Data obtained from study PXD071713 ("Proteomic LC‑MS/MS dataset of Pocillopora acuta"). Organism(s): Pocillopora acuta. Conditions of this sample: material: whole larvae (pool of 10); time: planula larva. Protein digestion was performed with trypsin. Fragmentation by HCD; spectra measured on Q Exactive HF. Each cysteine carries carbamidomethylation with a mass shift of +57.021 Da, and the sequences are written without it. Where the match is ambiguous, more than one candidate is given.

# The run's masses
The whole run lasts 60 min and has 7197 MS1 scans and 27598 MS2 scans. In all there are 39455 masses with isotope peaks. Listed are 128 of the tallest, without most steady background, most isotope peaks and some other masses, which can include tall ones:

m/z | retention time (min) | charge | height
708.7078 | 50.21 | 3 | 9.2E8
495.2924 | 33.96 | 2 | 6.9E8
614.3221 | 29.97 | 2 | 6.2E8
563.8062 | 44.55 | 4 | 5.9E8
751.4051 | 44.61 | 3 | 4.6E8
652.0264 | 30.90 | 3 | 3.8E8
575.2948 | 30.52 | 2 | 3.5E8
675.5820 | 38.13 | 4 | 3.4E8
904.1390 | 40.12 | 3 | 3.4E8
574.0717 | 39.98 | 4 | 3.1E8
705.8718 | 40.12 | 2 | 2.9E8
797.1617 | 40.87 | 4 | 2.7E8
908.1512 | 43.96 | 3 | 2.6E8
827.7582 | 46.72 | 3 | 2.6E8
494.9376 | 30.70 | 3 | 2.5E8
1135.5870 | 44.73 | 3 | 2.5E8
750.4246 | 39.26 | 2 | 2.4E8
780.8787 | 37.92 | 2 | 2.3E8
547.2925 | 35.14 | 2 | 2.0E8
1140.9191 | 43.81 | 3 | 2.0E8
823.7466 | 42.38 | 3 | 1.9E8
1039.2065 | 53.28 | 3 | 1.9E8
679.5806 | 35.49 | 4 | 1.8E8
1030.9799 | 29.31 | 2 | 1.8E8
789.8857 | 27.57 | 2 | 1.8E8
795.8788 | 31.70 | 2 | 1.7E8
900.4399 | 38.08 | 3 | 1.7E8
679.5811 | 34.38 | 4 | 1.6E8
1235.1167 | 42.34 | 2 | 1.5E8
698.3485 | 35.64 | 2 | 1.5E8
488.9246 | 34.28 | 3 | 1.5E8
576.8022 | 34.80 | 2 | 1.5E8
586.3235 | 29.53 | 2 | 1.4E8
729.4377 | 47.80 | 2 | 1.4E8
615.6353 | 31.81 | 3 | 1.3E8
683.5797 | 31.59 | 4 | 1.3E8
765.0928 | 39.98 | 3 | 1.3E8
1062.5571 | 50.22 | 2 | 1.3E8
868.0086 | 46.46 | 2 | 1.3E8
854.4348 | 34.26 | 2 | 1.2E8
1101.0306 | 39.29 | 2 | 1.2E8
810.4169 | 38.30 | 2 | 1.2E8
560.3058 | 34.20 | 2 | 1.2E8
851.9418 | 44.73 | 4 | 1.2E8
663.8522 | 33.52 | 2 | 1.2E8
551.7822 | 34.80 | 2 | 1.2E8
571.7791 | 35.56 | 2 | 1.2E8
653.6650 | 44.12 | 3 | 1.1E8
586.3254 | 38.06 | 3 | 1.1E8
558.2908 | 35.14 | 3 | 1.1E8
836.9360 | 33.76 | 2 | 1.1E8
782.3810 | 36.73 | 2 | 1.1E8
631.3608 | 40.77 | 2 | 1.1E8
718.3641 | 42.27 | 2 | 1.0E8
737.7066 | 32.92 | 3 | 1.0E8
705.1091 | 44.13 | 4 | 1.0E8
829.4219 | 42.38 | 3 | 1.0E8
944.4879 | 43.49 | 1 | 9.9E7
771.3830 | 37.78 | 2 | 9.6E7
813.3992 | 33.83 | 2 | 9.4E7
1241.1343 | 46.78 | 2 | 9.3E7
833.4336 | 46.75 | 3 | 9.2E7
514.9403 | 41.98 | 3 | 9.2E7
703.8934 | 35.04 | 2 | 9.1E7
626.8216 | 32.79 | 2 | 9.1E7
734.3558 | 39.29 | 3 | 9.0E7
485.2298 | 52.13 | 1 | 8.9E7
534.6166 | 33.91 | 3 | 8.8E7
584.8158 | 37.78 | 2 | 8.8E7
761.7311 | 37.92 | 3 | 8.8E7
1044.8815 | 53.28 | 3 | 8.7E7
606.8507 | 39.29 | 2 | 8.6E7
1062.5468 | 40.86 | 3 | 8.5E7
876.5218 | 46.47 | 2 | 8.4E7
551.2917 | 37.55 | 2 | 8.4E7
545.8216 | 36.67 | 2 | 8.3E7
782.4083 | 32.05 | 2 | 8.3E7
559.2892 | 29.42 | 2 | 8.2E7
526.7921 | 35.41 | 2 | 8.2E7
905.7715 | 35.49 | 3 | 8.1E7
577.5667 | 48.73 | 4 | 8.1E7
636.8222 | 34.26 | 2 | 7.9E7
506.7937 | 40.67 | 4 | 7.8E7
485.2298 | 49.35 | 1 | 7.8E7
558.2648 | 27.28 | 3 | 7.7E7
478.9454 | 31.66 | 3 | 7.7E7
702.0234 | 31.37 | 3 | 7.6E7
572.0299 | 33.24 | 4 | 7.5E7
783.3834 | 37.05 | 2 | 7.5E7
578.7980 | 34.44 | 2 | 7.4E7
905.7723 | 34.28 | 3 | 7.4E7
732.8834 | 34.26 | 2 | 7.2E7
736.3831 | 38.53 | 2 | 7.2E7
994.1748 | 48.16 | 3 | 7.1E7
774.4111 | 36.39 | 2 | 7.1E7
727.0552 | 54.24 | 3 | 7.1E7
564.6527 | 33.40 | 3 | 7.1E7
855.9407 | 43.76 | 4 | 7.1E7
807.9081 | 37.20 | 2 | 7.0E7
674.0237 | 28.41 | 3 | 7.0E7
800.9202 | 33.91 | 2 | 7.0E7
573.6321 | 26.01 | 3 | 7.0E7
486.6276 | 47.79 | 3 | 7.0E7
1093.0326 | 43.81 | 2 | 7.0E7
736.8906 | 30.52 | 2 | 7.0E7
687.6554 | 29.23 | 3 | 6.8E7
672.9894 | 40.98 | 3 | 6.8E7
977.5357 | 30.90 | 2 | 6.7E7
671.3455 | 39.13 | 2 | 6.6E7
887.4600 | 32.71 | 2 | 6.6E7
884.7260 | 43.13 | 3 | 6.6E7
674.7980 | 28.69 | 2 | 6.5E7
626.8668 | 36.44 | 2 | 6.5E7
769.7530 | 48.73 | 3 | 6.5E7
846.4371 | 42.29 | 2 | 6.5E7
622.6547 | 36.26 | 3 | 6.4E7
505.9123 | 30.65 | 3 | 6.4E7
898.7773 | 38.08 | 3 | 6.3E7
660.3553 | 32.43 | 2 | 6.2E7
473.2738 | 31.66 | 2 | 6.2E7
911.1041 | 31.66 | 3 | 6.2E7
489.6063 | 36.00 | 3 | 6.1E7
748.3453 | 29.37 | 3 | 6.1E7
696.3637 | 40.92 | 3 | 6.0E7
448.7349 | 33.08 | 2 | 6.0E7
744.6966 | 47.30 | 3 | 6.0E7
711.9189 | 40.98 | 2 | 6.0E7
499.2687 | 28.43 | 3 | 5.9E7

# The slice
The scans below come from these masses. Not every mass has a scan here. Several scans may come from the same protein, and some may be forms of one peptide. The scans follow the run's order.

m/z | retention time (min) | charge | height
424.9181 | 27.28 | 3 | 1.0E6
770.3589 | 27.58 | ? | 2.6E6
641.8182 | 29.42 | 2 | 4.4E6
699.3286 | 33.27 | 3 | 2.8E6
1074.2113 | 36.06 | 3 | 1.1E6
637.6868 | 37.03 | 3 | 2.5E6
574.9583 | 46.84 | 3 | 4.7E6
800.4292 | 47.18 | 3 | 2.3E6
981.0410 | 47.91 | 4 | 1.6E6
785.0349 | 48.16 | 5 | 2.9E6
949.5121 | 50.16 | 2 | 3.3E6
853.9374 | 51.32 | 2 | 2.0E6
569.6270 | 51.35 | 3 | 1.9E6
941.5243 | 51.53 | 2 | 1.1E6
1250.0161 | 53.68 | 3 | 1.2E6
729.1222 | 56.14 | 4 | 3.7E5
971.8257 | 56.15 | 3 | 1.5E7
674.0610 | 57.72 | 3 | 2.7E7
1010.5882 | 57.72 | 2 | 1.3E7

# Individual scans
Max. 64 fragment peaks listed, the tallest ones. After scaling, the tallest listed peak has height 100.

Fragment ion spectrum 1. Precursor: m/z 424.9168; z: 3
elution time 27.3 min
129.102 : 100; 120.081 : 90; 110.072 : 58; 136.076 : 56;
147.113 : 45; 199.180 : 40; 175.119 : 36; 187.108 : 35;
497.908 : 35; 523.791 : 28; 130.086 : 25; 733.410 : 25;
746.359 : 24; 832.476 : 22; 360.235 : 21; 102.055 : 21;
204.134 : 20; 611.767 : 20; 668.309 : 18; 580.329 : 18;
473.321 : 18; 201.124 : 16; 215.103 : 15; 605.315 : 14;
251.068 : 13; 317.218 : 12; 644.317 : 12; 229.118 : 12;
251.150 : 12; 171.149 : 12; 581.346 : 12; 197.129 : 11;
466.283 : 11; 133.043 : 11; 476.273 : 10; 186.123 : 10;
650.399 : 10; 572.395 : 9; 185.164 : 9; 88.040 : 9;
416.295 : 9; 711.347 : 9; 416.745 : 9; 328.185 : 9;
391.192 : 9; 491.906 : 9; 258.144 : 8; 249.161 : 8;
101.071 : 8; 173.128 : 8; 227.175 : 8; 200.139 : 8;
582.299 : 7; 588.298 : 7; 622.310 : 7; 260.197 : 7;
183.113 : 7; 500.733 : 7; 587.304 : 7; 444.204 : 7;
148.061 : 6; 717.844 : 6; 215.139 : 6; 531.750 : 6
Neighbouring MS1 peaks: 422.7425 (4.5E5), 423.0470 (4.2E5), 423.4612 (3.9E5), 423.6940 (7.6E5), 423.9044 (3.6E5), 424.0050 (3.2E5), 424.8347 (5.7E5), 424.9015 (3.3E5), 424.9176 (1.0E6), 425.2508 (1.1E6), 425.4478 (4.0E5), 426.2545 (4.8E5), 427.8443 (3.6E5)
Putative peptide: IIDVVKESLEK (99%)
Protein: Trifunctional enzyme subunit alpha, mitochondrial (pdam_00012738, A0A3M6TTN7, Pocillopora damicornis)
Peaks accounted for:
| m/z | ion |
|---|---|
| 88.040 | immonium D |
| 102.055 | immonium E |
| 129.102 | y1-H2O |
| 130.086 | y1-NH3 |
| 147.113 | y1 |
| 199.180 | a2 |
| 227.175 | b2 |
| 258.144 | y2-H2O |
| 328.185 | int IDV |
| 416.745 | y7²⁺ |
| 466.283 | y8²⁺ |
| 476.273 | y4 |
| 523.791 | y9²⁺ |
| 580.329 | y10²⁺ |
| 587.304 | y5-H2O |
| 588.298 | y5-NH3 |
| 605.315 | y5 |
| 733.410 | y6 |
| 832.476 | y7 |

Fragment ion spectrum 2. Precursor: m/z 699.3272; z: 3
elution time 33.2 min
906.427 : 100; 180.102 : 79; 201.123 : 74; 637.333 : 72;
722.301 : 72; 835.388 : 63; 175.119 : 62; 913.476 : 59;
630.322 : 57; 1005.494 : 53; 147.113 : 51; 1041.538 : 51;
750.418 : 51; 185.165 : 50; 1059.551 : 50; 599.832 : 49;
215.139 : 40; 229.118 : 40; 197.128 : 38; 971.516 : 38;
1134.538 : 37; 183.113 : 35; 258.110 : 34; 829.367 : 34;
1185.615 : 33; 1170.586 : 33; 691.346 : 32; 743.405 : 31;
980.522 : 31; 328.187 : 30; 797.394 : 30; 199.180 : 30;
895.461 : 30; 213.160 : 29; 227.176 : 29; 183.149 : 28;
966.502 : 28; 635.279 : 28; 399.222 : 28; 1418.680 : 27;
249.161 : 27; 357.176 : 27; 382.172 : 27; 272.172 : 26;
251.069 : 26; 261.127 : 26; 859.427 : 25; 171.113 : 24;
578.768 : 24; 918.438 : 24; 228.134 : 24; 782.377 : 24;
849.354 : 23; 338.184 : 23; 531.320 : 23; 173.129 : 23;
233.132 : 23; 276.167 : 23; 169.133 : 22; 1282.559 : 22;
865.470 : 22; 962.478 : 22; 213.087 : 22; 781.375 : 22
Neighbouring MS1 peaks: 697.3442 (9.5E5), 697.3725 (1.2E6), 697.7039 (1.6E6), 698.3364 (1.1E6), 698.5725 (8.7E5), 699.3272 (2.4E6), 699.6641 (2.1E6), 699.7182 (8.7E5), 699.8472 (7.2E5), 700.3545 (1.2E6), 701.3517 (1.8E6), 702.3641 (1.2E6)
Putative peptide: IM[+15.9949]GSCLGGGLEVALSCHYR (99%)
Protein: Trifunctional enzyme subunit alpha, mitochondrial (pdam_00012738, A0A3M6TTN7, Pocillopora damicornis)
Peaks accounted for:
| m/z | ion |
|---|---|
| 175.119 | y1 |
| 197.128 | b2-CH4SO |
| 228.134 | int LGG |
| 233.132 | a2 |
| 261.127 | b2 |
| 338.184 | y2 |
| 357.176 | int GGLE |
| 399.222 | int GLEV |
| 635.279 | y4 |
| 722.301 | y5 |
| 835.388 | y6 |
| 849.354 | b9 |
| 906.427 | y7 |
| 918.438 | y17²⁺ |
| 1005.494 | y8 |
| 1134.538 | y9 |
| 1418.680 | y13 |

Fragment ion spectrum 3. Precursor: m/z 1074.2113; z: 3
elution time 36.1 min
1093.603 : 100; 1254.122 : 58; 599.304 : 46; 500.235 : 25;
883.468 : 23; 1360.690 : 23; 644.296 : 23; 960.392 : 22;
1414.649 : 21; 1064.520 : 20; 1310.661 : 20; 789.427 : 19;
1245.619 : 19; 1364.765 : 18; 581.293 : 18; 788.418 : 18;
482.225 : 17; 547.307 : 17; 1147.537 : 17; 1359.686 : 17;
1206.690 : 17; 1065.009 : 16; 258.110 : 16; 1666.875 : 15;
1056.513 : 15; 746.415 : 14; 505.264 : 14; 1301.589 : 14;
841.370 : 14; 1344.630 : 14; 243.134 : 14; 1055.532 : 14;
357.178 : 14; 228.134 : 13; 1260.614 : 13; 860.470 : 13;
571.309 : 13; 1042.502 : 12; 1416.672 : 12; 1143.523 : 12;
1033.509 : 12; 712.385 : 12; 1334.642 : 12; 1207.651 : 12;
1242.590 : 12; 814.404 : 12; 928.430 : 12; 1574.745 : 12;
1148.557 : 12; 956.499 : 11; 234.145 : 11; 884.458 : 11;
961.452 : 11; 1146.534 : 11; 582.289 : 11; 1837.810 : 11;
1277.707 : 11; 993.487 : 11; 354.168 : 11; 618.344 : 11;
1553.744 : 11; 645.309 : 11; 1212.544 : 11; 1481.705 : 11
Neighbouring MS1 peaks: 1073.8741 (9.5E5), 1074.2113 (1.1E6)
Putative peptide: EIEQVIPEHCVFASNTSALPIHQIAEASK picked at isotope +2 (99%)
Protein: Trifunctional enzyme subunit alpha, mitochondrial (pdam_00012738, A0A3M6TTN7, Pocillopora damicornis)
Peaks accounted for:
| m/z | ion |
|---|---|
| 228.134 | int QV |
| 234.145 | y2 |
| 243.134 | b2 |
| 258.110 | int EQ |
| 354.168 | b3-H2O |
| 357.178 | int EQV |
| 482.225 | b4-H2O |
| 500.235 | b4 |
| 505.264 | y5 |
| 547.307 | y10²⁺ |
| 571.309 | a5 |
| 581.293 | b5-H2O |
| 599.304 | b5 |
| 618.344 | y6 |
| 712.385 | b6 |
| 746.415 | y7 |
| 860.470 | y17-H2O²⁺ |
| 883.468 | y8 |
| 1093.603 | y10 |
| 1206.690 | y11 |
| 1245.619 | y23-NH3²⁺ |
| 1254.122 | y23²⁺ |
| 1277.707 | y12 |
| 1310.661 | y24²⁺ |
| 1334.642 | b11 |
| 1364.765 | y13 |
| 1481.705 | b12 |
| 1666.875 | y16 |
| 1837.810 | b16-NH3 |

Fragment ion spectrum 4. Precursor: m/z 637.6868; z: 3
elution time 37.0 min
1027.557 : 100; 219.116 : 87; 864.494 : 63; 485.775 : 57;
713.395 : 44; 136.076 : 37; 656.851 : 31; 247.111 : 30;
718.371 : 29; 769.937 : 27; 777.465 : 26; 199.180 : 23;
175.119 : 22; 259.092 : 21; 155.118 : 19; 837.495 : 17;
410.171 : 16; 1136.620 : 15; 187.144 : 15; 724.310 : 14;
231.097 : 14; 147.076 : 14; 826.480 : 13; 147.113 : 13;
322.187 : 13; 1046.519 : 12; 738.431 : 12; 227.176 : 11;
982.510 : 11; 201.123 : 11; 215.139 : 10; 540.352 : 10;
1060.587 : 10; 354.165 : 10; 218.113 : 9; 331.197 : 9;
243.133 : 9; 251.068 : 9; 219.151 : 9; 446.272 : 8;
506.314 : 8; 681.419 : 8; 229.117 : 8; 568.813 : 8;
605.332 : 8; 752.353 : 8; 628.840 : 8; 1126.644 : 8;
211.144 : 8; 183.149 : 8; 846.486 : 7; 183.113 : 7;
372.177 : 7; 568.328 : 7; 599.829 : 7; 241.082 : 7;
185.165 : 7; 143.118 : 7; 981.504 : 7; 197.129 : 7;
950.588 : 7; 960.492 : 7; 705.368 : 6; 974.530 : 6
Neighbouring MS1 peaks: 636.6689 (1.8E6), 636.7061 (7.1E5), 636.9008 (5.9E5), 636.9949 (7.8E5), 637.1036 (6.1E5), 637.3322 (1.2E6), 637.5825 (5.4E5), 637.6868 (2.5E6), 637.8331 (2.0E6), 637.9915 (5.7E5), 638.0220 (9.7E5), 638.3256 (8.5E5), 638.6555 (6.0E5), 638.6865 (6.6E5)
Putative peptide: EEILLNIDPVRGDSALR picked at isotope +1 (90%)
Protein: Sulfatase N-terminal domain-containing protein (pdam_00016150, A0A3M6UTT0, Pocillopora damicornis)
Peaks accounted for:
| m/z | ion |
|---|---|
| 175.119 | y1 |
| 231.097 | a2 |
| 241.082 | b2-H2O |
| 259.092 | b2 |
| 354.165 | b3-H2O |
| 372.177 | b3 |
| 446.272 | y4 |
| 485.775 | y9²⁺ |
| 599.829 | y11²⁺ |
| 656.851 | y12²⁺ |
| 713.395 | y13²⁺ |
| 769.937 | y14²⁺ |
| 826.480 | y15²⁺ |
| 1136.620 | b10 |

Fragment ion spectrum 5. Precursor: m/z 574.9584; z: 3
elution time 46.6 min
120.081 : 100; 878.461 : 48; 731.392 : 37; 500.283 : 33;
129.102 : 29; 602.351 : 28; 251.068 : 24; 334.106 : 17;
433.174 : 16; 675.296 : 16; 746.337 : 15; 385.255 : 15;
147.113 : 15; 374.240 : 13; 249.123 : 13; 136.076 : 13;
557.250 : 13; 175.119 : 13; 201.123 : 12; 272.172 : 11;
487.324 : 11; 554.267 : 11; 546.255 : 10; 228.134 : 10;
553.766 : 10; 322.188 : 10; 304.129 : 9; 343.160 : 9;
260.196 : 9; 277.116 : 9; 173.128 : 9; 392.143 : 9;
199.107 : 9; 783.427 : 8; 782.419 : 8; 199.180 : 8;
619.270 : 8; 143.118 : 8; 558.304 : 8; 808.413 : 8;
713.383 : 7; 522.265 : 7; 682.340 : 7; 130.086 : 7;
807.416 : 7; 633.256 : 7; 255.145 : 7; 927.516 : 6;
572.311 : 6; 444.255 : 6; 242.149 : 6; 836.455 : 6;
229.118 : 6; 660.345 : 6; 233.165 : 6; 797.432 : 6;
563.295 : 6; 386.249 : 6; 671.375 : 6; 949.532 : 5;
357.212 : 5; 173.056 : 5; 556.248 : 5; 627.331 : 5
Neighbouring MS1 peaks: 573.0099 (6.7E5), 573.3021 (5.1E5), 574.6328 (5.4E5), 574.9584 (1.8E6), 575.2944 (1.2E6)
Putative peptide: ADM[+15.9949]VIEAVFEDINIK (99%)
Protein: Trifunctional enzyme subunit alpha, mitochondrial (pdam_00012738, A0A3M6TTN7, Pocillopora damicornis)
Peaks accounted for:
| m/z | ion |
|---|---|
| 120.081 | immonium F |
| 129.102 | y1-H2O |
| 130.086 | y1-NH3 |
| 147.113 | y1 |
| 201.123 | int DI-CO |
| 228.134 | int IN |
| 229.118 | int DI |
| 249.123 | int FE-CO |
| 260.196 | y2 |
| 277.116 | int FE |
| 334.106 | b3 |
| 343.160 | int DIN |
| 357.212 | y3-NH3 |
| 374.240 | y3 |
| 392.143 | int FED |
| 433.174 | b4 |
| 487.324 | y4 |
| 546.255 | b5 |
| 602.351 | y5 |
| 675.296 | b6 |
| 682.340 | b7-CH4SO |
| 713.383 | y6-H2O |
| 731.392 | y6 |
| 746.337 | b7 |
| 878.461 | y7 |

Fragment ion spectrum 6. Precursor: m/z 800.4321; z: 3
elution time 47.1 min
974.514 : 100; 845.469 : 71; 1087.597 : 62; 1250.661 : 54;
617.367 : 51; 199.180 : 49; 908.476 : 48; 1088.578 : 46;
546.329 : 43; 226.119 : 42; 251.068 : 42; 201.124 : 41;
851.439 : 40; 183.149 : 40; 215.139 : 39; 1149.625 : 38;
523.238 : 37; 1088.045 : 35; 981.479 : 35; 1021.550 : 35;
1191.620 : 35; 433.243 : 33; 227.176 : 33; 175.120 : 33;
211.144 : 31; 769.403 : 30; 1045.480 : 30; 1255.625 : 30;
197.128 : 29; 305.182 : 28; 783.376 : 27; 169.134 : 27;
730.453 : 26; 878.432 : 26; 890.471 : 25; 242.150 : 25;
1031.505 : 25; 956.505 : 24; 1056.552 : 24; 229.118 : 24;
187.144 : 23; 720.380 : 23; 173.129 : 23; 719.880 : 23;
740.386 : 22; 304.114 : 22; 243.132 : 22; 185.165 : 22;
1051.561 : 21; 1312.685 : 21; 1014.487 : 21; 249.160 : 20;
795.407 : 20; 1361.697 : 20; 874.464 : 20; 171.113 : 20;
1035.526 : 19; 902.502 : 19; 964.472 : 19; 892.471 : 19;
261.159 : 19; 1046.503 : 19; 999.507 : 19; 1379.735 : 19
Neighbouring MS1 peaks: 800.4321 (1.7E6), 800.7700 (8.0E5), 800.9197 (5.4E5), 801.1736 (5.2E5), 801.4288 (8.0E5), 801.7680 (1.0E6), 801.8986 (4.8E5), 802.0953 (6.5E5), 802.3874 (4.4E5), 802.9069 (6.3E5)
Putative peptide: GLKPPAENTLQYLEDIAIQSAK (99%)
Protein: Trifunctional enzyme subunit alpha, mitochondrial (pdam_00012738, A0A3M6TTN7, Pocillopora damicornis)
Peaks accounted for:
| m/z | ion |
|---|---|
| 171.113 | b2 |
| 201.124 | y2-NH3 |
| 305.182 | y3 |
| 433.243 | y4 |
| 546.329 | y5 |
| 617.367 | y6 |
| 730.453 | y7 |
| 769.403 | b14-NH3²⁺ |
| 845.469 | y8 |
| 890.471 | b9-H2O |
| 908.476 | b9 |
| 956.505 | y9-H2O |
| 974.514 | y9 |
| 1021.550 | b10 |
| 1087.597 | y10 |
| 1149.625 | b11 |
| 1250.661 | y11 |
| 1312.685 | b12 |
| 1361.697 | y12-NH3 |

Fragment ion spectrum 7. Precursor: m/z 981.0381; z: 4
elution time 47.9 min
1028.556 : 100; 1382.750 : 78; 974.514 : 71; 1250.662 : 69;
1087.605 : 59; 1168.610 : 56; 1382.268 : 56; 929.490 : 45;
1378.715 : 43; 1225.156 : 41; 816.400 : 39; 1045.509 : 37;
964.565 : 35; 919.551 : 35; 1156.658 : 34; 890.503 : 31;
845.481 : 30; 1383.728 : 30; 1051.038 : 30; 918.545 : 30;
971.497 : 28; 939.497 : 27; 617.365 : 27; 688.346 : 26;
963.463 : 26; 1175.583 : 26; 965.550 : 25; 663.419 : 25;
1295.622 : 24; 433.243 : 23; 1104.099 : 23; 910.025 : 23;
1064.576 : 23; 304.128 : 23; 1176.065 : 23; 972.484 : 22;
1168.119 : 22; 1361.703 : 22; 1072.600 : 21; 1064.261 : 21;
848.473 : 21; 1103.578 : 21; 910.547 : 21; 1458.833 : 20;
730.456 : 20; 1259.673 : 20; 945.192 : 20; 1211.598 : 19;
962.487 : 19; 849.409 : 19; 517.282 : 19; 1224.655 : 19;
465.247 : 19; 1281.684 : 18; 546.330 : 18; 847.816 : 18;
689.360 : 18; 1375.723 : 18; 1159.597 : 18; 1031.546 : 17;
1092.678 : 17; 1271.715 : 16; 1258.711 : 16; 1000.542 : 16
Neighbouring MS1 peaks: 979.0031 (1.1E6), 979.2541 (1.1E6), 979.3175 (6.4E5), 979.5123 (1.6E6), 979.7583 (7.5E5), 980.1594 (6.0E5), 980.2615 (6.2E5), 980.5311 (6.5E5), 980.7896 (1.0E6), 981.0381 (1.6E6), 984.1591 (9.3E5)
Putative peptide: RM[+15.9949]GLVDQLVKPLGPGLKPPAEN[+0.9840]TLQYLEDIAIQSAK picked at isotope +1 (60%) / RM[+15.9949]GLVDQLVKPLGPGLKPPAENTLQYLEDIAIQSAK picked at isotope +2 (30%)
Protein: Trifunctional enzyme subunit alpha, mitochondrial (pdam_00012738, A0A3M6TTN7, Pocillopora damicornis)
Fragments explained for the leading candidate:
| m/z | ion |
|---|---|
| 433.243 | y4 |
| 465.247 | b8²⁺ |
| 546.330 | y5 |
| 617.365 | y6 |
| 688.346 | b6 |
| 730.456 | y7 |
| 816.400 | b7 |
| 845.481 | y8 |
| 910.025 | b17²⁺ |
| 929.490 | b8 |
| 945.192 | b26³⁺ |
| 964.565 | b9-CH4SO |
| 974.514 | y9 |
| 1028.556 | b9 |
| 1087.605 | y10 |
| 1156.658 | b10 |
| 1250.662 | y11 |
| 1271.715 | b24²⁺ |
| 1361.703 | y12-NH3 |
| 1378.715 | y12 |
| 1382.750 | y26²⁺ |

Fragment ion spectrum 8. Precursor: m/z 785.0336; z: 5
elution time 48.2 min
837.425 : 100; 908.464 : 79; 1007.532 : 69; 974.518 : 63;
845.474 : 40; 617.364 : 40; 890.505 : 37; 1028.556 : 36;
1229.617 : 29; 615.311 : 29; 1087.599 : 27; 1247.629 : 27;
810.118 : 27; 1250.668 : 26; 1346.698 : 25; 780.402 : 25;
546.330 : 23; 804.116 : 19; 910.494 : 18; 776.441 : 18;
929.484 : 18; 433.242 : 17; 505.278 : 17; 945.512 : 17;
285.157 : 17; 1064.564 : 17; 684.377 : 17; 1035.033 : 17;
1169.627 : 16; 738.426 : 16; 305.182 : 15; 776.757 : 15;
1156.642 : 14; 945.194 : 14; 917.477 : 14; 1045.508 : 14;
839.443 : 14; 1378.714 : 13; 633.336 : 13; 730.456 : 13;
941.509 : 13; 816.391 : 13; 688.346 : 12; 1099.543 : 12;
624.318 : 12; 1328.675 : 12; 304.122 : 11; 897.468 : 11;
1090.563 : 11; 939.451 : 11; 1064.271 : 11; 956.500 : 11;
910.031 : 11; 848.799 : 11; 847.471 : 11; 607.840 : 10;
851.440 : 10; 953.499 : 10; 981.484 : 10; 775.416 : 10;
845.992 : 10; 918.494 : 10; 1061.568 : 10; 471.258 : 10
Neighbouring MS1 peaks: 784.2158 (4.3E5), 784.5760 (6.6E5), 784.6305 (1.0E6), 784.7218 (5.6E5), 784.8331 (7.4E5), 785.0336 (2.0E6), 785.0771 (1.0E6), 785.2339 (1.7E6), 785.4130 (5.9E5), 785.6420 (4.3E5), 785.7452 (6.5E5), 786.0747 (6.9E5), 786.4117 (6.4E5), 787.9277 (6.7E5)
Putative peptide: RM[+15.9949]GLVDQLVKPLGPGLKPPAENTLQYLEDIAIQSAK picked at isotope +2 (85%) / RM[+15.9949]GLVDQLVKPLGPGLKPPAEN[+0.9840]TLQYLEDIAIQSAK picked at isotope +1 (10%)
Protein: Trifunctional enzyme subunit alpha, mitochondrial (pdam_00012738, A0A3M6TTN7, Pocillopora damicornis)
Fragments explained for the leading candidate:
| m/z | ion |
|---|---|
| 305.182 | y3 |
| 433.242 | y4 |
| 546.330 | y5 |
| 617.364 | y6 |
| 688.346 | b6 |
| 730.456 | y7 |
| 738.426 | b21³⁺ |
| 776.441 | b22³⁺ |
| 810.118 | b23³⁺ |
| 816.391 | b7 |
| 845.474 | y8 |
| 845.992 | b16²⁺ |
| 890.505 | b25³⁺ |
| 910.031 | b17²⁺ |
| 929.484 | b8 |
| 956.500 | y9-H2O |
| 974.518 | y9 |
| 1028.556 | b9 |
| 1087.599 | y10 |
| 1156.642 | b10 |
| 1250.668 | y11 |
| 1378.714 | y12 |

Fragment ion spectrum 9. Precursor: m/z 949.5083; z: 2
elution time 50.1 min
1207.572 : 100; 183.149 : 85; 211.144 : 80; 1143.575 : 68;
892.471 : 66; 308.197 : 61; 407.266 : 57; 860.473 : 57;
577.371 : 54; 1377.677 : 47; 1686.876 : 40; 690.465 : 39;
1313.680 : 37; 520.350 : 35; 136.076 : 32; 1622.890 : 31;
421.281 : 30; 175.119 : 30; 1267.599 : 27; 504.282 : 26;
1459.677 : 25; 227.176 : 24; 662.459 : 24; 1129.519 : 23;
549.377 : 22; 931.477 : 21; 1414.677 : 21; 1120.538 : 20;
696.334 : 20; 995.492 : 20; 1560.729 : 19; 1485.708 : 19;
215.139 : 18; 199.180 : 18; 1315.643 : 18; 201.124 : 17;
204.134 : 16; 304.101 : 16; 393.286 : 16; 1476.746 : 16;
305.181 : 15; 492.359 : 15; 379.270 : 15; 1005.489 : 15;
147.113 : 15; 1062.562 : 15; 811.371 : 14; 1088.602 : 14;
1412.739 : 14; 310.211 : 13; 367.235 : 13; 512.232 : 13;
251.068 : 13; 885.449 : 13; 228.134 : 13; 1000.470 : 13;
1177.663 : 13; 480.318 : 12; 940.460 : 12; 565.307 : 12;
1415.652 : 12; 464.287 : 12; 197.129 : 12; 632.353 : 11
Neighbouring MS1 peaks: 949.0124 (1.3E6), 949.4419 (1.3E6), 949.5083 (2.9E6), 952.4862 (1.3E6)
Putative peptide: LPPLVGLPDALDMM[+15.9949]LTGK picked at isotope +1 (85%) / LPPLVGLPDALDM[+15.9949]MLTGK picked at isotope +1 (15%)
Protein: Trifunctional enzyme subunit alpha, mitochondrial (pdam_00012738, A0A3M6TTN7, Pocillopora damicornis)
Fragments explained for the leading candidate:
| m/z | ion |
|---|---|
| 147.113 | y1 |
| 183.149 | a2 |
| 197.129 | int LT-H2O |
| 204.134 | y2 |
| 211.144 | b2 |
| 215.139 | int LT |
| 305.181 | y3 |
| 308.197 | b3 |
| 310.211 | int PLV |
| 367.235 | int PLVG |
| 393.286 | a4 |
| 407.266 | int PPLV |
| 421.281 | b4 |
| 464.287 | int PPLVG |
| 480.318 | int PLVGL |
| 492.359 | a5 |
| 512.232 | int PDALD |
| 520.350 | b5 |
| 549.377 | a6 |
| 565.307 | y5 |
| 577.371 | b6 |
| 811.371 | y7 |
| 860.473 | y17-CH4SO²⁺ |
| 892.471 | y17²⁺ |
| 995.492 | y9 |
| 1143.575 | y11-CH4SO |
| 1207.572 | y11 |
| 1313.680 | y13-CH4SO |
| 1377.677 | y13 |
| 1412.739 | y14-CH4SO |
| 1476.746 | y14 |
| 1622.890 | y16-CH4SO |
| 1686.876 | y16 |

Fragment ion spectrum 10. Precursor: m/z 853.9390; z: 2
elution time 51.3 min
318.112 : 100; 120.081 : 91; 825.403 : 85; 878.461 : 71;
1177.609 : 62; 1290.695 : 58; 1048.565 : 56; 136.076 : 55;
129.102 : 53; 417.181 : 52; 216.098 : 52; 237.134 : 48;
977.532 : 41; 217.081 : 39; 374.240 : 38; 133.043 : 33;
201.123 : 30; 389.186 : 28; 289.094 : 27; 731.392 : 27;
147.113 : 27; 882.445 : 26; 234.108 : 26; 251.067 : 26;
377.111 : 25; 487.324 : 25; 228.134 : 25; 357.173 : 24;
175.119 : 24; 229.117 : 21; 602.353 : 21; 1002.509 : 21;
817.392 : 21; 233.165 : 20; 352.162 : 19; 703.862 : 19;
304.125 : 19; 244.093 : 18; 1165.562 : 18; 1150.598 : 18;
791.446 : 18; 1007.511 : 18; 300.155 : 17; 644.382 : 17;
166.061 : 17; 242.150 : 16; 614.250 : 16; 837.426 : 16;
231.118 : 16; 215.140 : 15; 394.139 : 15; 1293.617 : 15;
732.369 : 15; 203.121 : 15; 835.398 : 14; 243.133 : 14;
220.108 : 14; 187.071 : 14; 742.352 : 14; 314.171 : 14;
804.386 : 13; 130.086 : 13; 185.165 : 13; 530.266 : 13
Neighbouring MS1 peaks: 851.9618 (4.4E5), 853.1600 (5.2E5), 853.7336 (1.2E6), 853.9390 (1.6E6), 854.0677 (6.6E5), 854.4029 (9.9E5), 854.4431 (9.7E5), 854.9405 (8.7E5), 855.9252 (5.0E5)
Compared with scan 5, the neutral mass is about 15.99 Da lighter. Recurring here: that scan's y1, y3, y4, y5, y6 and y7. Moved by the same mass: that scan's b3 to 318.112, b4 to 417.181, b5 to 530.266.
Putative peptide: ADMVIEAVFEDINIK (99%)
Protein: Trifunctional enzyme subunit alpha, mitochondrial (pdam_00012738, A0A3M6TTN7, Pocillopora damicornis)
Peaks accounted for:
| m/z | ion |
|---|---|
| 120.081 | immonium F |
| 129.102 | y1-H2O |
| 130.086 | y1-NH3 |
| 147.113 | y1 |
| 187.071 | b2 |
| 300.155 | int EAV |
| 314.171 | int IEA |
| 318.112 | b3 |
| 374.240 | y3 |
| 389.186 | a4 |
| 417.181 | b4 |
| 487.324 | y4 |
| 530.266 | b5 |
| 602.353 | y5 |
| 731.392 | y6 |
| 878.461 | y7 |
| 977.532 | y8 |
| 1048.565 | y9 |
| 1177.609 | y10 |
| 1290.695 | y11 |

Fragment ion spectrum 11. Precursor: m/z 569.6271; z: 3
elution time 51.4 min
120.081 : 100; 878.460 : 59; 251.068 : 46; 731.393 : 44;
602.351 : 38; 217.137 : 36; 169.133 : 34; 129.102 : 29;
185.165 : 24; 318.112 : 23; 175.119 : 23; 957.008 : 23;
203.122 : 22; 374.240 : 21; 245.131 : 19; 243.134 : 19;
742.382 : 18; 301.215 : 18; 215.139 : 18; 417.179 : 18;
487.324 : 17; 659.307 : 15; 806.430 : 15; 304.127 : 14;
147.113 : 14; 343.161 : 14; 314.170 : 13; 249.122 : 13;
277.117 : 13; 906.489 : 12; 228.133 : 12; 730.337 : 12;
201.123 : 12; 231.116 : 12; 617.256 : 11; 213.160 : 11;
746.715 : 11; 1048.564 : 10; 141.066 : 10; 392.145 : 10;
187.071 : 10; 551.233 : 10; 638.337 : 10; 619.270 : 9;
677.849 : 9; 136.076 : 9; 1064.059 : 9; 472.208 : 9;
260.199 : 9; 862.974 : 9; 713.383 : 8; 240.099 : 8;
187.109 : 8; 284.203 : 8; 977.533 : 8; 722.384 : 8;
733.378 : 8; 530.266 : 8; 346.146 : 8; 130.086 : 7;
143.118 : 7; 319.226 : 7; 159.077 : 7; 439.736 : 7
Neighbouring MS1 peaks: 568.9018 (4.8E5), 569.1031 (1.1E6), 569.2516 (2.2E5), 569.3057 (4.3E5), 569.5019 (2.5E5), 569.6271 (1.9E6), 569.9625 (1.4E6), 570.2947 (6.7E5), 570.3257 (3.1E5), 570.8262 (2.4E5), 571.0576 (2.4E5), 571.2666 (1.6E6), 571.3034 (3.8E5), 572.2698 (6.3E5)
The same neutral mass as scan 10, in a different charge state and at about the same time. The peaks in common include that scan's y1, y3, y4, y5, y6, y7, y8 and y9.
Putative peptide: ADMVIEAVFEDINIK (99%)
Protein: Trifunctional enzyme subunit alpha, mitochondrial (pdam_00012738, A0A3M6TTN7, Pocillopora damicornis)
Peaks accounted for:
| m/z | ion |
|---|---|
| 120.081 | immonium F |
| 129.102 | y1-H2O |
| 130.086 | y1-NH3 |
| 147.113 | y1 |
| 159.077 | a2 |
| 185.165 | int VI-CO |
| 187.071 | b2 |
| 203.122 | int MV-CO |
| 213.160 | int VI |
| 215.139 | int IE-CO |
| 228.133 | int IN |
| 231.116 | int MV |
| 243.134 | int IE |
| 249.122 | int FE-CO |
| 260.199 | y2 |
| 277.117 | int FE |
| 314.170 | int IEA |
| 318.112 | b3 |
| 343.161 | int DIN |
| 346.146 | int DMV |
| 374.240 | y3 |
| 392.145 | int FED |
| 417.179 | b4 |
| 439.736 | y7²⁺ |
| 487.324 | y4 |
| 530.266 | b5 |
| 602.351 | y5 |
| 659.307 | b6 |
| 713.383 | y6-H2O |
| 730.337 | b7 |
| 731.393 | y6 |
| 878.460 | y7 |
| 977.533 | y8 |
| 1048.564 | y9 |

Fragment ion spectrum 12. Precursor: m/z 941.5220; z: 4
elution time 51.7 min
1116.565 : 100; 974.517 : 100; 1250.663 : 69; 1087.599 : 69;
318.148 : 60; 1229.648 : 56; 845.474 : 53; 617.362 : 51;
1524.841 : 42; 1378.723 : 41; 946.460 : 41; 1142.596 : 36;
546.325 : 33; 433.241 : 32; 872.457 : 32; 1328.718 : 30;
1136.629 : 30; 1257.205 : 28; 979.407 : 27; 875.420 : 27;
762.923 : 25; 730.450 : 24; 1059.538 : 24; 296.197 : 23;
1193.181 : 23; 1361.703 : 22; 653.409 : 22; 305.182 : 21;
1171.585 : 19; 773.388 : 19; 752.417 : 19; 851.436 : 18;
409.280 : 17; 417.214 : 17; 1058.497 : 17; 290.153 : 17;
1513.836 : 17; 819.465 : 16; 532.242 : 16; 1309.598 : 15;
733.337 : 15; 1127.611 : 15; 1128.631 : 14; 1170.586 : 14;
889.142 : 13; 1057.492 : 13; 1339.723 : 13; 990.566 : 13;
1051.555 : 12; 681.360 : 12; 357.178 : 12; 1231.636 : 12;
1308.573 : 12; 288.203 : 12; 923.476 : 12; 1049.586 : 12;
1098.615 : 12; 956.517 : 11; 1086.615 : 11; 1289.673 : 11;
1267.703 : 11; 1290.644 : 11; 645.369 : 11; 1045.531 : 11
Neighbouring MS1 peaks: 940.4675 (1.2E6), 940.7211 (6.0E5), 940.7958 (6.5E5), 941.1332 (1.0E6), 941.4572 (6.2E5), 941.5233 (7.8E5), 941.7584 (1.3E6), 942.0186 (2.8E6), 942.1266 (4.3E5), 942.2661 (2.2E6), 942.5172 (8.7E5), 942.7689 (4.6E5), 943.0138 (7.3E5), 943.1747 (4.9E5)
Compared with scan 6, this peptide measures about 1363.78 Da heavier. Recurring here: scan 6's y4, y5, y6, y7, y8, y9, y10 and y11.
Putative peptide: M[+15.9949]GLVDQLVKPLGPGLKPPAENTLQYLEDIAIQSAK (90%)
Protein: Trifunctional enzyme subunit alpha, mitochondrial (pdam_00012738, A0A3M6TTN7, Pocillopora damicornis)
Peaks accounted for:
| m/z | ion |
|---|---|
| 290.153 | a3 |
| 305.182 | y3 |
| 318.148 | b3 |
| 357.178 | int DQL |
| 417.214 | b4 |
| 433.241 | y4 |
| 532.242 | b5 |
| 546.325 | y5 |
| 617.362 | y6 |
| 681.360 | y12-NH3²⁺ |
| 730.450 | y7 |
| 773.388 | b7 |
| 845.474 | y8 |
| 872.457 | b8 |
| 956.517 | y9-H2O |
| 974.517 | y9 |
| 1087.599 | y10 |
| 1127.611 | b22-H2O²⁺ |
| 1136.629 | b22²⁺ |
| 1250.663 | y11 |
| 1257.205 | b24²⁺ |
| 1267.703 | b12 |
| 1361.703 | y12-NH3 |
| 1378.723 | y12 |
Probable second peptide in the scan: LMLPVVIGLADDSVANVR [z=2] - y6 645.369, b6 653.409, y8 875.420, y9 946.460, y10 1059.538, y11 1116.565, y12 1229.648, y13 1328.718, y15 1524.841

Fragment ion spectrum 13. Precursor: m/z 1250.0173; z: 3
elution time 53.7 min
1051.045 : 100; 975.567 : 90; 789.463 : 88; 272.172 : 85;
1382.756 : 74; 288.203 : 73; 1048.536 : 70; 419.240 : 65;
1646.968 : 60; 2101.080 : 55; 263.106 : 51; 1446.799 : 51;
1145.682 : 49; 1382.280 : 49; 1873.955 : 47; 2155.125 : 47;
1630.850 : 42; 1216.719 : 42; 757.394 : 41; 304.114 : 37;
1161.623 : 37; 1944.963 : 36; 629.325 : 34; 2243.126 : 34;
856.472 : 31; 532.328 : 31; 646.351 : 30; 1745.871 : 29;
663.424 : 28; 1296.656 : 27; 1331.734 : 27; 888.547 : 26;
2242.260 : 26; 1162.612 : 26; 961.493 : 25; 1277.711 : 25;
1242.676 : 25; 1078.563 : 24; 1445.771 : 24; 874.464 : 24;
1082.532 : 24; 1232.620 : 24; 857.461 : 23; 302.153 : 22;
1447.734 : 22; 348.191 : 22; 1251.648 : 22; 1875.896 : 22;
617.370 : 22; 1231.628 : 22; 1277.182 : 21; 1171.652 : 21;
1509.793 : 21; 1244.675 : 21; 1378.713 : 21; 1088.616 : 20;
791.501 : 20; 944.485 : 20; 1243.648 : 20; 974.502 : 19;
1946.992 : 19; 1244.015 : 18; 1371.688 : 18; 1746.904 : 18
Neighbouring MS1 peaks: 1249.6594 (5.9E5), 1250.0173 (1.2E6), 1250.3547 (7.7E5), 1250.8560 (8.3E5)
Putative peptide: MGLVDQLVKPLGPGLKPPAENTLQYLEDIAIQSAK picked at isotope +1 (90%)
Protein: Trifunctional enzyme subunit alpha, mitochondrial (pdam_00012738, A0A3M6TTN7, Pocillopora damicornis)
Peaks accounted for:
| m/z | ion |
|---|---|
| 302.153 | b3 |
| 617.370 | y6 |
| 757.394 | b7 |
| 856.472 | b8 |
| 974.502 | y9 |
| 1051.045 | y19²⁺ |
| 1162.612 | y21-H2O²⁺ |
| 1171.652 | y21²⁺ |
| 1244.015 | precursor-NH3³⁺ |
| 1277.182 | y24²⁺ |
| 1331.734 | b13-NH3 |
| 1378.713 | y12 |
| 1646.968 | b16 |
| 2101.080 | y19 |

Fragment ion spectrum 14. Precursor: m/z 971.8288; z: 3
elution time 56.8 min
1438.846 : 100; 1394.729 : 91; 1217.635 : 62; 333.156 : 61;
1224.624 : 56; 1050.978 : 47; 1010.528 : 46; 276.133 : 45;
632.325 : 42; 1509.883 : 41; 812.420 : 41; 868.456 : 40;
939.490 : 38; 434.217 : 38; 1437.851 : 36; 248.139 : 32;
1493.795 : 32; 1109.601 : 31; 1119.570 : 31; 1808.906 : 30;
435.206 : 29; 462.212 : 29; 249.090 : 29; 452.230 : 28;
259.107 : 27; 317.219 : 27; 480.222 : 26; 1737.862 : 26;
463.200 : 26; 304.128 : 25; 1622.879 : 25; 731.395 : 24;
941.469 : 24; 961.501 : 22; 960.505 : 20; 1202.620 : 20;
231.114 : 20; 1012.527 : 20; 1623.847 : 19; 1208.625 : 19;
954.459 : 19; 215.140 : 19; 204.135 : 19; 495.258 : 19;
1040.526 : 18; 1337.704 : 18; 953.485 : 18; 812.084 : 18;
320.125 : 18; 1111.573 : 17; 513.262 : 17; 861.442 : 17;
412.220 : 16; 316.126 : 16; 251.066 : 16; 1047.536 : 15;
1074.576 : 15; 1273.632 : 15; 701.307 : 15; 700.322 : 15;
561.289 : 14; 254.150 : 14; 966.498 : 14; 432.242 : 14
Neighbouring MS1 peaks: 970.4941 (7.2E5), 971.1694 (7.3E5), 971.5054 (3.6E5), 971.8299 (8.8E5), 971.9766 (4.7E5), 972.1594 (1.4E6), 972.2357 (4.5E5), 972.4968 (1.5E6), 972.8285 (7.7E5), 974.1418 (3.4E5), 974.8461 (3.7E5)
Putative peptide: QFGFPVGSATLADEVGIDVAAHVAEDLGK (99%)
Protein: Trifunctional enzyme subunit alpha, mitochondrial (pdam_00012738, A0A3M6TTN7, Pocillopora damicornis)
Peaks accounted for:
| m/z | ion |
|---|---|
| 204.135 | y2 |
| 215.140 | int TL |
| 248.139 | a2 |
| 254.150 | int PVG |
| 259.107 | b2-NH3 |
| 276.133 | b2 |
| 316.126 | b3-NH3 |
| 317.219 | y3 |
| 333.156 | b3 |
| 412.220 | int PVGSA |
| 432.242 | y4 |
| 452.230 | a4 |
| 462.212 | b4-H2O |
| 463.200 | b4-NH3 |
| 480.222 | b4 |
| 561.289 | y5 |
| 632.325 | y6 |
| 731.395 | y7 |
| 868.456 | y8 |
| 939.490 | y9 |
| 961.501 | y19²⁺ |
| 1010.528 | y10 |
| 1047.536 | y21²⁺ |
| 1109.601 | y11 |
| 1119.570 | y23²⁺ |
| 1208.625 | y25-H2O²⁺ |
| 1217.635 | y25²⁺ |
| 1224.624 | y12 |
| 1273.632 | b13-H2O |
| 1337.704 | y13 |
| 1394.729 | y14 |
| 1493.795 | y15 |
| 1737.862 | y17 |
| 1808.906 | y18 |

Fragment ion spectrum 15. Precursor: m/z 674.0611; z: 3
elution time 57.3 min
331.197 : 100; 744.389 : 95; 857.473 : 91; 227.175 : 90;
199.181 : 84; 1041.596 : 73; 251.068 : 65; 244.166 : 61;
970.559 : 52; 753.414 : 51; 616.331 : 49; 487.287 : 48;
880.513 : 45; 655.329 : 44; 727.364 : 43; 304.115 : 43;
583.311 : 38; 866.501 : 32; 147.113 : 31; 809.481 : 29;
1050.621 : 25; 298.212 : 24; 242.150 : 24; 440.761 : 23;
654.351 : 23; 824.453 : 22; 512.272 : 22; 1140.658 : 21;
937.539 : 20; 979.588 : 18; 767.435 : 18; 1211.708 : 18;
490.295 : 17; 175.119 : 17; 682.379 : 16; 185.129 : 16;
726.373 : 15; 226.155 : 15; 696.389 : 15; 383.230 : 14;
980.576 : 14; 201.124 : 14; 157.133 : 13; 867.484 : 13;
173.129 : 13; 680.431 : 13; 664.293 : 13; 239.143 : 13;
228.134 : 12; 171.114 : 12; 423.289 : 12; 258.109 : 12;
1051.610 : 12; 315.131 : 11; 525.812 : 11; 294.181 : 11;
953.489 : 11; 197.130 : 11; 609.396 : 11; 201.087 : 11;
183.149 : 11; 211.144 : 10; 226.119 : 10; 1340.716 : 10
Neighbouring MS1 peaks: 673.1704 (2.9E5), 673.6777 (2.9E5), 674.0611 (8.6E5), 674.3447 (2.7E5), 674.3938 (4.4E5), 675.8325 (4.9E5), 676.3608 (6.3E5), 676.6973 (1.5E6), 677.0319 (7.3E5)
Putative peptide: ILAPTLAEAVALLQEGVSPK (99%)
Protein: Trifunctional enzyme subunit alpha, mitochondrial (pdam_00012738, A0A3M6TTN7, Pocillopora damicornis)
Peaks accounted for:
| m/z | ion |
|---|---|
| 147.113 | y1 |
| 157.133 | int LA-CO |
| 171.114 | int AV |
| 185.129 | int LA |
| 199.181 | a2 |
| 201.087 | int AE |
| 226.155 | y2-H2O |
| 227.175 | b2 |
| 242.150 | int LQ |
| 244.166 | y2 |
| 258.109 | int QE |
| 298.212 | b3 |
| 315.131 | int QEG |
| 331.197 | y3 |
| 383.230 | int LAPT |
| 487.287 | y5 |
| 512.272 | int PTLAE |
| 583.311 | int PTLAEA |
| 609.396 | b6 |
| 616.331 | y6 |
| 680.431 | b7 |
| 726.373 | y7-H2O |
| 727.364 | y7-NH3 |
| 744.389 | y7 |
| 809.481 | b8 |
| 857.473 | y8 |
| 880.513 | b9 |
| 970.559 | y9 |
| 979.588 | b10 |
| 1041.596 | y10 |
| 1050.621 | b11 |
| 1140.658 | y11 |
| 1211.708 | y12 |

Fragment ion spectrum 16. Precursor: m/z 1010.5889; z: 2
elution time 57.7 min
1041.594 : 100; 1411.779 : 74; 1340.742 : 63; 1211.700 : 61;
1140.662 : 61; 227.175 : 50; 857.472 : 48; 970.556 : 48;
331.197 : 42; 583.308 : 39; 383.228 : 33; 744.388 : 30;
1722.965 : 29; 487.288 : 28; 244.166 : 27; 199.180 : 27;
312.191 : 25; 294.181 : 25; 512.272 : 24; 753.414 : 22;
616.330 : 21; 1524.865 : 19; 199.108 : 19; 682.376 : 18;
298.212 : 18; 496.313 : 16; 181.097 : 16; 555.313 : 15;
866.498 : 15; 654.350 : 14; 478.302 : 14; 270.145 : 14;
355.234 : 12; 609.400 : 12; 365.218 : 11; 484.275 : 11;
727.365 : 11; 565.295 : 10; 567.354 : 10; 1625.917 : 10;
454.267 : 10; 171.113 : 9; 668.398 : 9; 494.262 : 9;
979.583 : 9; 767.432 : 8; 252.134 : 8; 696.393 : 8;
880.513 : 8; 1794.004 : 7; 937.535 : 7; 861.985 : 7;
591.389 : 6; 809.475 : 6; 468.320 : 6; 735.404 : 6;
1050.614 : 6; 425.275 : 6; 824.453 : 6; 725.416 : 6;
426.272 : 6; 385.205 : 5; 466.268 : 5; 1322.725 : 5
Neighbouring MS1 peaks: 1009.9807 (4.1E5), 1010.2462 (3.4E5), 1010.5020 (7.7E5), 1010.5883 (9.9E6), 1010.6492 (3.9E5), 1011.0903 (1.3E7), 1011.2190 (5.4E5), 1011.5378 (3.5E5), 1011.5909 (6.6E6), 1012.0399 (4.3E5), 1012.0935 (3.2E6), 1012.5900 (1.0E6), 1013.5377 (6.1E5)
Same neutral mass as scan 15, at another charge and at about the same time. The peaks in common include that scan's y5, y6, y7, y8, y9, y10, y11 and y12.
Putative peptide: ILAPTLAEAVALLQEGVSPK (99%)
Protein: Trifunctional enzyme subunit alpha, mitochondrial (pdam_00012738, A0A3M6TTN7, Pocillopora damicornis)
Peaks accounted for:
| m/z | ion |
|---|---|
| 171.113 | int AV |
| 181.097 | int PT-H2O |
| 199.108 | int PT |
| 199.180 | a2 |
| 227.175 | b2 |
| 244.166 | y2 |
| 252.134 | int APT-H2O |
| 270.145 | int APT |
| 294.181 | int PTL-H2O |
| 298.212 | b3 |
| 312.191 | int PTL |
| 331.197 | y3 |
| 355.234 | int LLQ |
| 383.228 | int LAPT |
| 385.205 | int LAEA |
| 426.272 | int ALLQ |
| 468.320 | a5 |
| 478.302 | b5-H2O |
| 484.275 | int LLQE |
| 487.288 | y5 |
| 496.313 | b5 |
| 512.272 | int PTLAE |
| 583.308 | int PTLAEA |
| 591.389 | b6-H2O |
| 609.400 | b6 |
| 616.330 | y6 |
| 727.365 | y7-NH3 |
| 744.388 | y7 |
| 809.475 | b8 |
| 857.472 | y8 |
| 861.985 | y17²⁺ |
| 880.513 | b9 |
| 970.556 | y9 |
| 979.583 | b10 |
| 1041.594 | y10 |
| 1050.614 | b11 |
| 1140.662 | y11 |
| 1211.700 | y12 |
| 1322.725 | y13-H2O |
| 1340.742 | y13 |
| 1411.779 | y14 |
| 1524.865 | y15 |
| 1625.917 | y16 |
| 1722.965 | y17 |
| 1794.004 | y18 |

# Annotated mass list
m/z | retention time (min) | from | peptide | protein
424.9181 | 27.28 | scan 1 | IIDVVKESLEK | Trifunctional enzyme subunit alpha, mitochondrial (A0A3M6TTN7)
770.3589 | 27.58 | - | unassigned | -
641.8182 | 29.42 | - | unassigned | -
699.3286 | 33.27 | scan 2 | IM[+15.9949]GSCLGGGLEVALSCHYR | Trifunctional enzyme subunit alpha, mitochondrial (A0A3M6TTN7)
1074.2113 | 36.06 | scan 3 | EIEQVIPEHCVFASNTSALPIHQIAEASK picked at isotope +2 | Trifunctional enzyme subunit alpha, mitochondrial (A0A3M6TTN7)
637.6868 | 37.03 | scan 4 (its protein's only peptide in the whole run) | EEILLNIDPVRGDSALR picked at isotope +1 | Sulfatase N-terminal domain-containing protein (A0A3M6UTT0) (rests on one peptide)
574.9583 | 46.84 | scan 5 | ADM[+15.9949]VIEAVFEDINIK | Trifunctional enzyme subunit alpha, mitochondrial (A0A3M6TTN7)
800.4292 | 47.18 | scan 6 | GLKPPAENTLQYLEDIAIQSAK | Trifunctional enzyme subunit alpha, mitochondrial (A0A3M6TTN7)
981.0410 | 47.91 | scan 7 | RM[+15.9949]GLVDQLVKPLGPGLKPPAEN[+0.9840]TLQYLEDIAIQSAK picked at isotope +1 (uncertain) | Trifunctional enzyme subunit alpha, mitochondrial (A0A3M6TTN7)
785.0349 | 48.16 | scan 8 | RM[+15.9949]GLVDQLVKPLGPGLKPPAENTLQYLEDIAIQSAK picked at isotope +2 | Trifunctional enzyme subunit alpha, mitochondrial (A0A3M6TTN7)
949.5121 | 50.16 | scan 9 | LPPLVGLPDALDMM[+15.9949]LTGK picked at isotope +1 (site uncertain) | Trifunctional enzyme subunit alpha, mitochondrial (A0A3M6TTN7)
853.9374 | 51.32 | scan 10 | ADMVIEAVFEDINIK | Trifunctional enzyme subunit alpha, mitochondrial (A0A3M6TTN7)
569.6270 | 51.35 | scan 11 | ADMVIEAVFEDINIK | Trifunctional enzyme subunit alpha, mitochondrial (A0A3M6TTN7)
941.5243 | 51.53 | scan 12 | M[+15.9949]GLVDQLVKPLGPGLKPPAENTLQYLEDIAIQSAK | Trifunctional enzyme subunit alpha, mitochondrial (A0A3M6TTN7)
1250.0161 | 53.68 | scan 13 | MGLVDQLVKPLGPGLKPPAENTLQYLEDIAIQSAK picked at isotope +1 | Trifunctional enzyme subunit alpha, mitochondrial (A0A3M6TTN7)
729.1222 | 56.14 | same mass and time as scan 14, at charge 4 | QFGFPVGSATLADEVGIDVAAHVAEDLGK | Trifunctional enzyme subunit alpha, mitochondrial (A0A3M6TTN7)
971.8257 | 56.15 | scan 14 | QFGFPVGSATLADEVGIDVAAHVAEDLGK | Trifunctional enzyme subunit alpha, mitochondrial (A0A3M6TTN7)
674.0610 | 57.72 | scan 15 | ILAPTLAEAVALLQEGVSPK | Trifunctional enzyme subunit alpha, mitochondrial (A0A3M6TTN7)
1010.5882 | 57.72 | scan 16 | ILAPTLAEAVALLQEGVSPK | Trifunctional enzyme subunit alpha, mitochondrial (A0A3M6TTN7)

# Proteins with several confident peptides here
- Scans 1, 2, 3, 5, 6, 7, 8, 9, 10, 11, 12, 13, 14, 15 and 16: 10 peptides of Trifunctional enzyme subunit alpha, mitochondrial (pdam_00012738, A0A3M6TTN7, Pocillopora damicornis). These scans cover residues 143-161, 190-207, 216-251, 295-305, 432-446, 452-480, 541-560 and 568-596 of its 754 residues.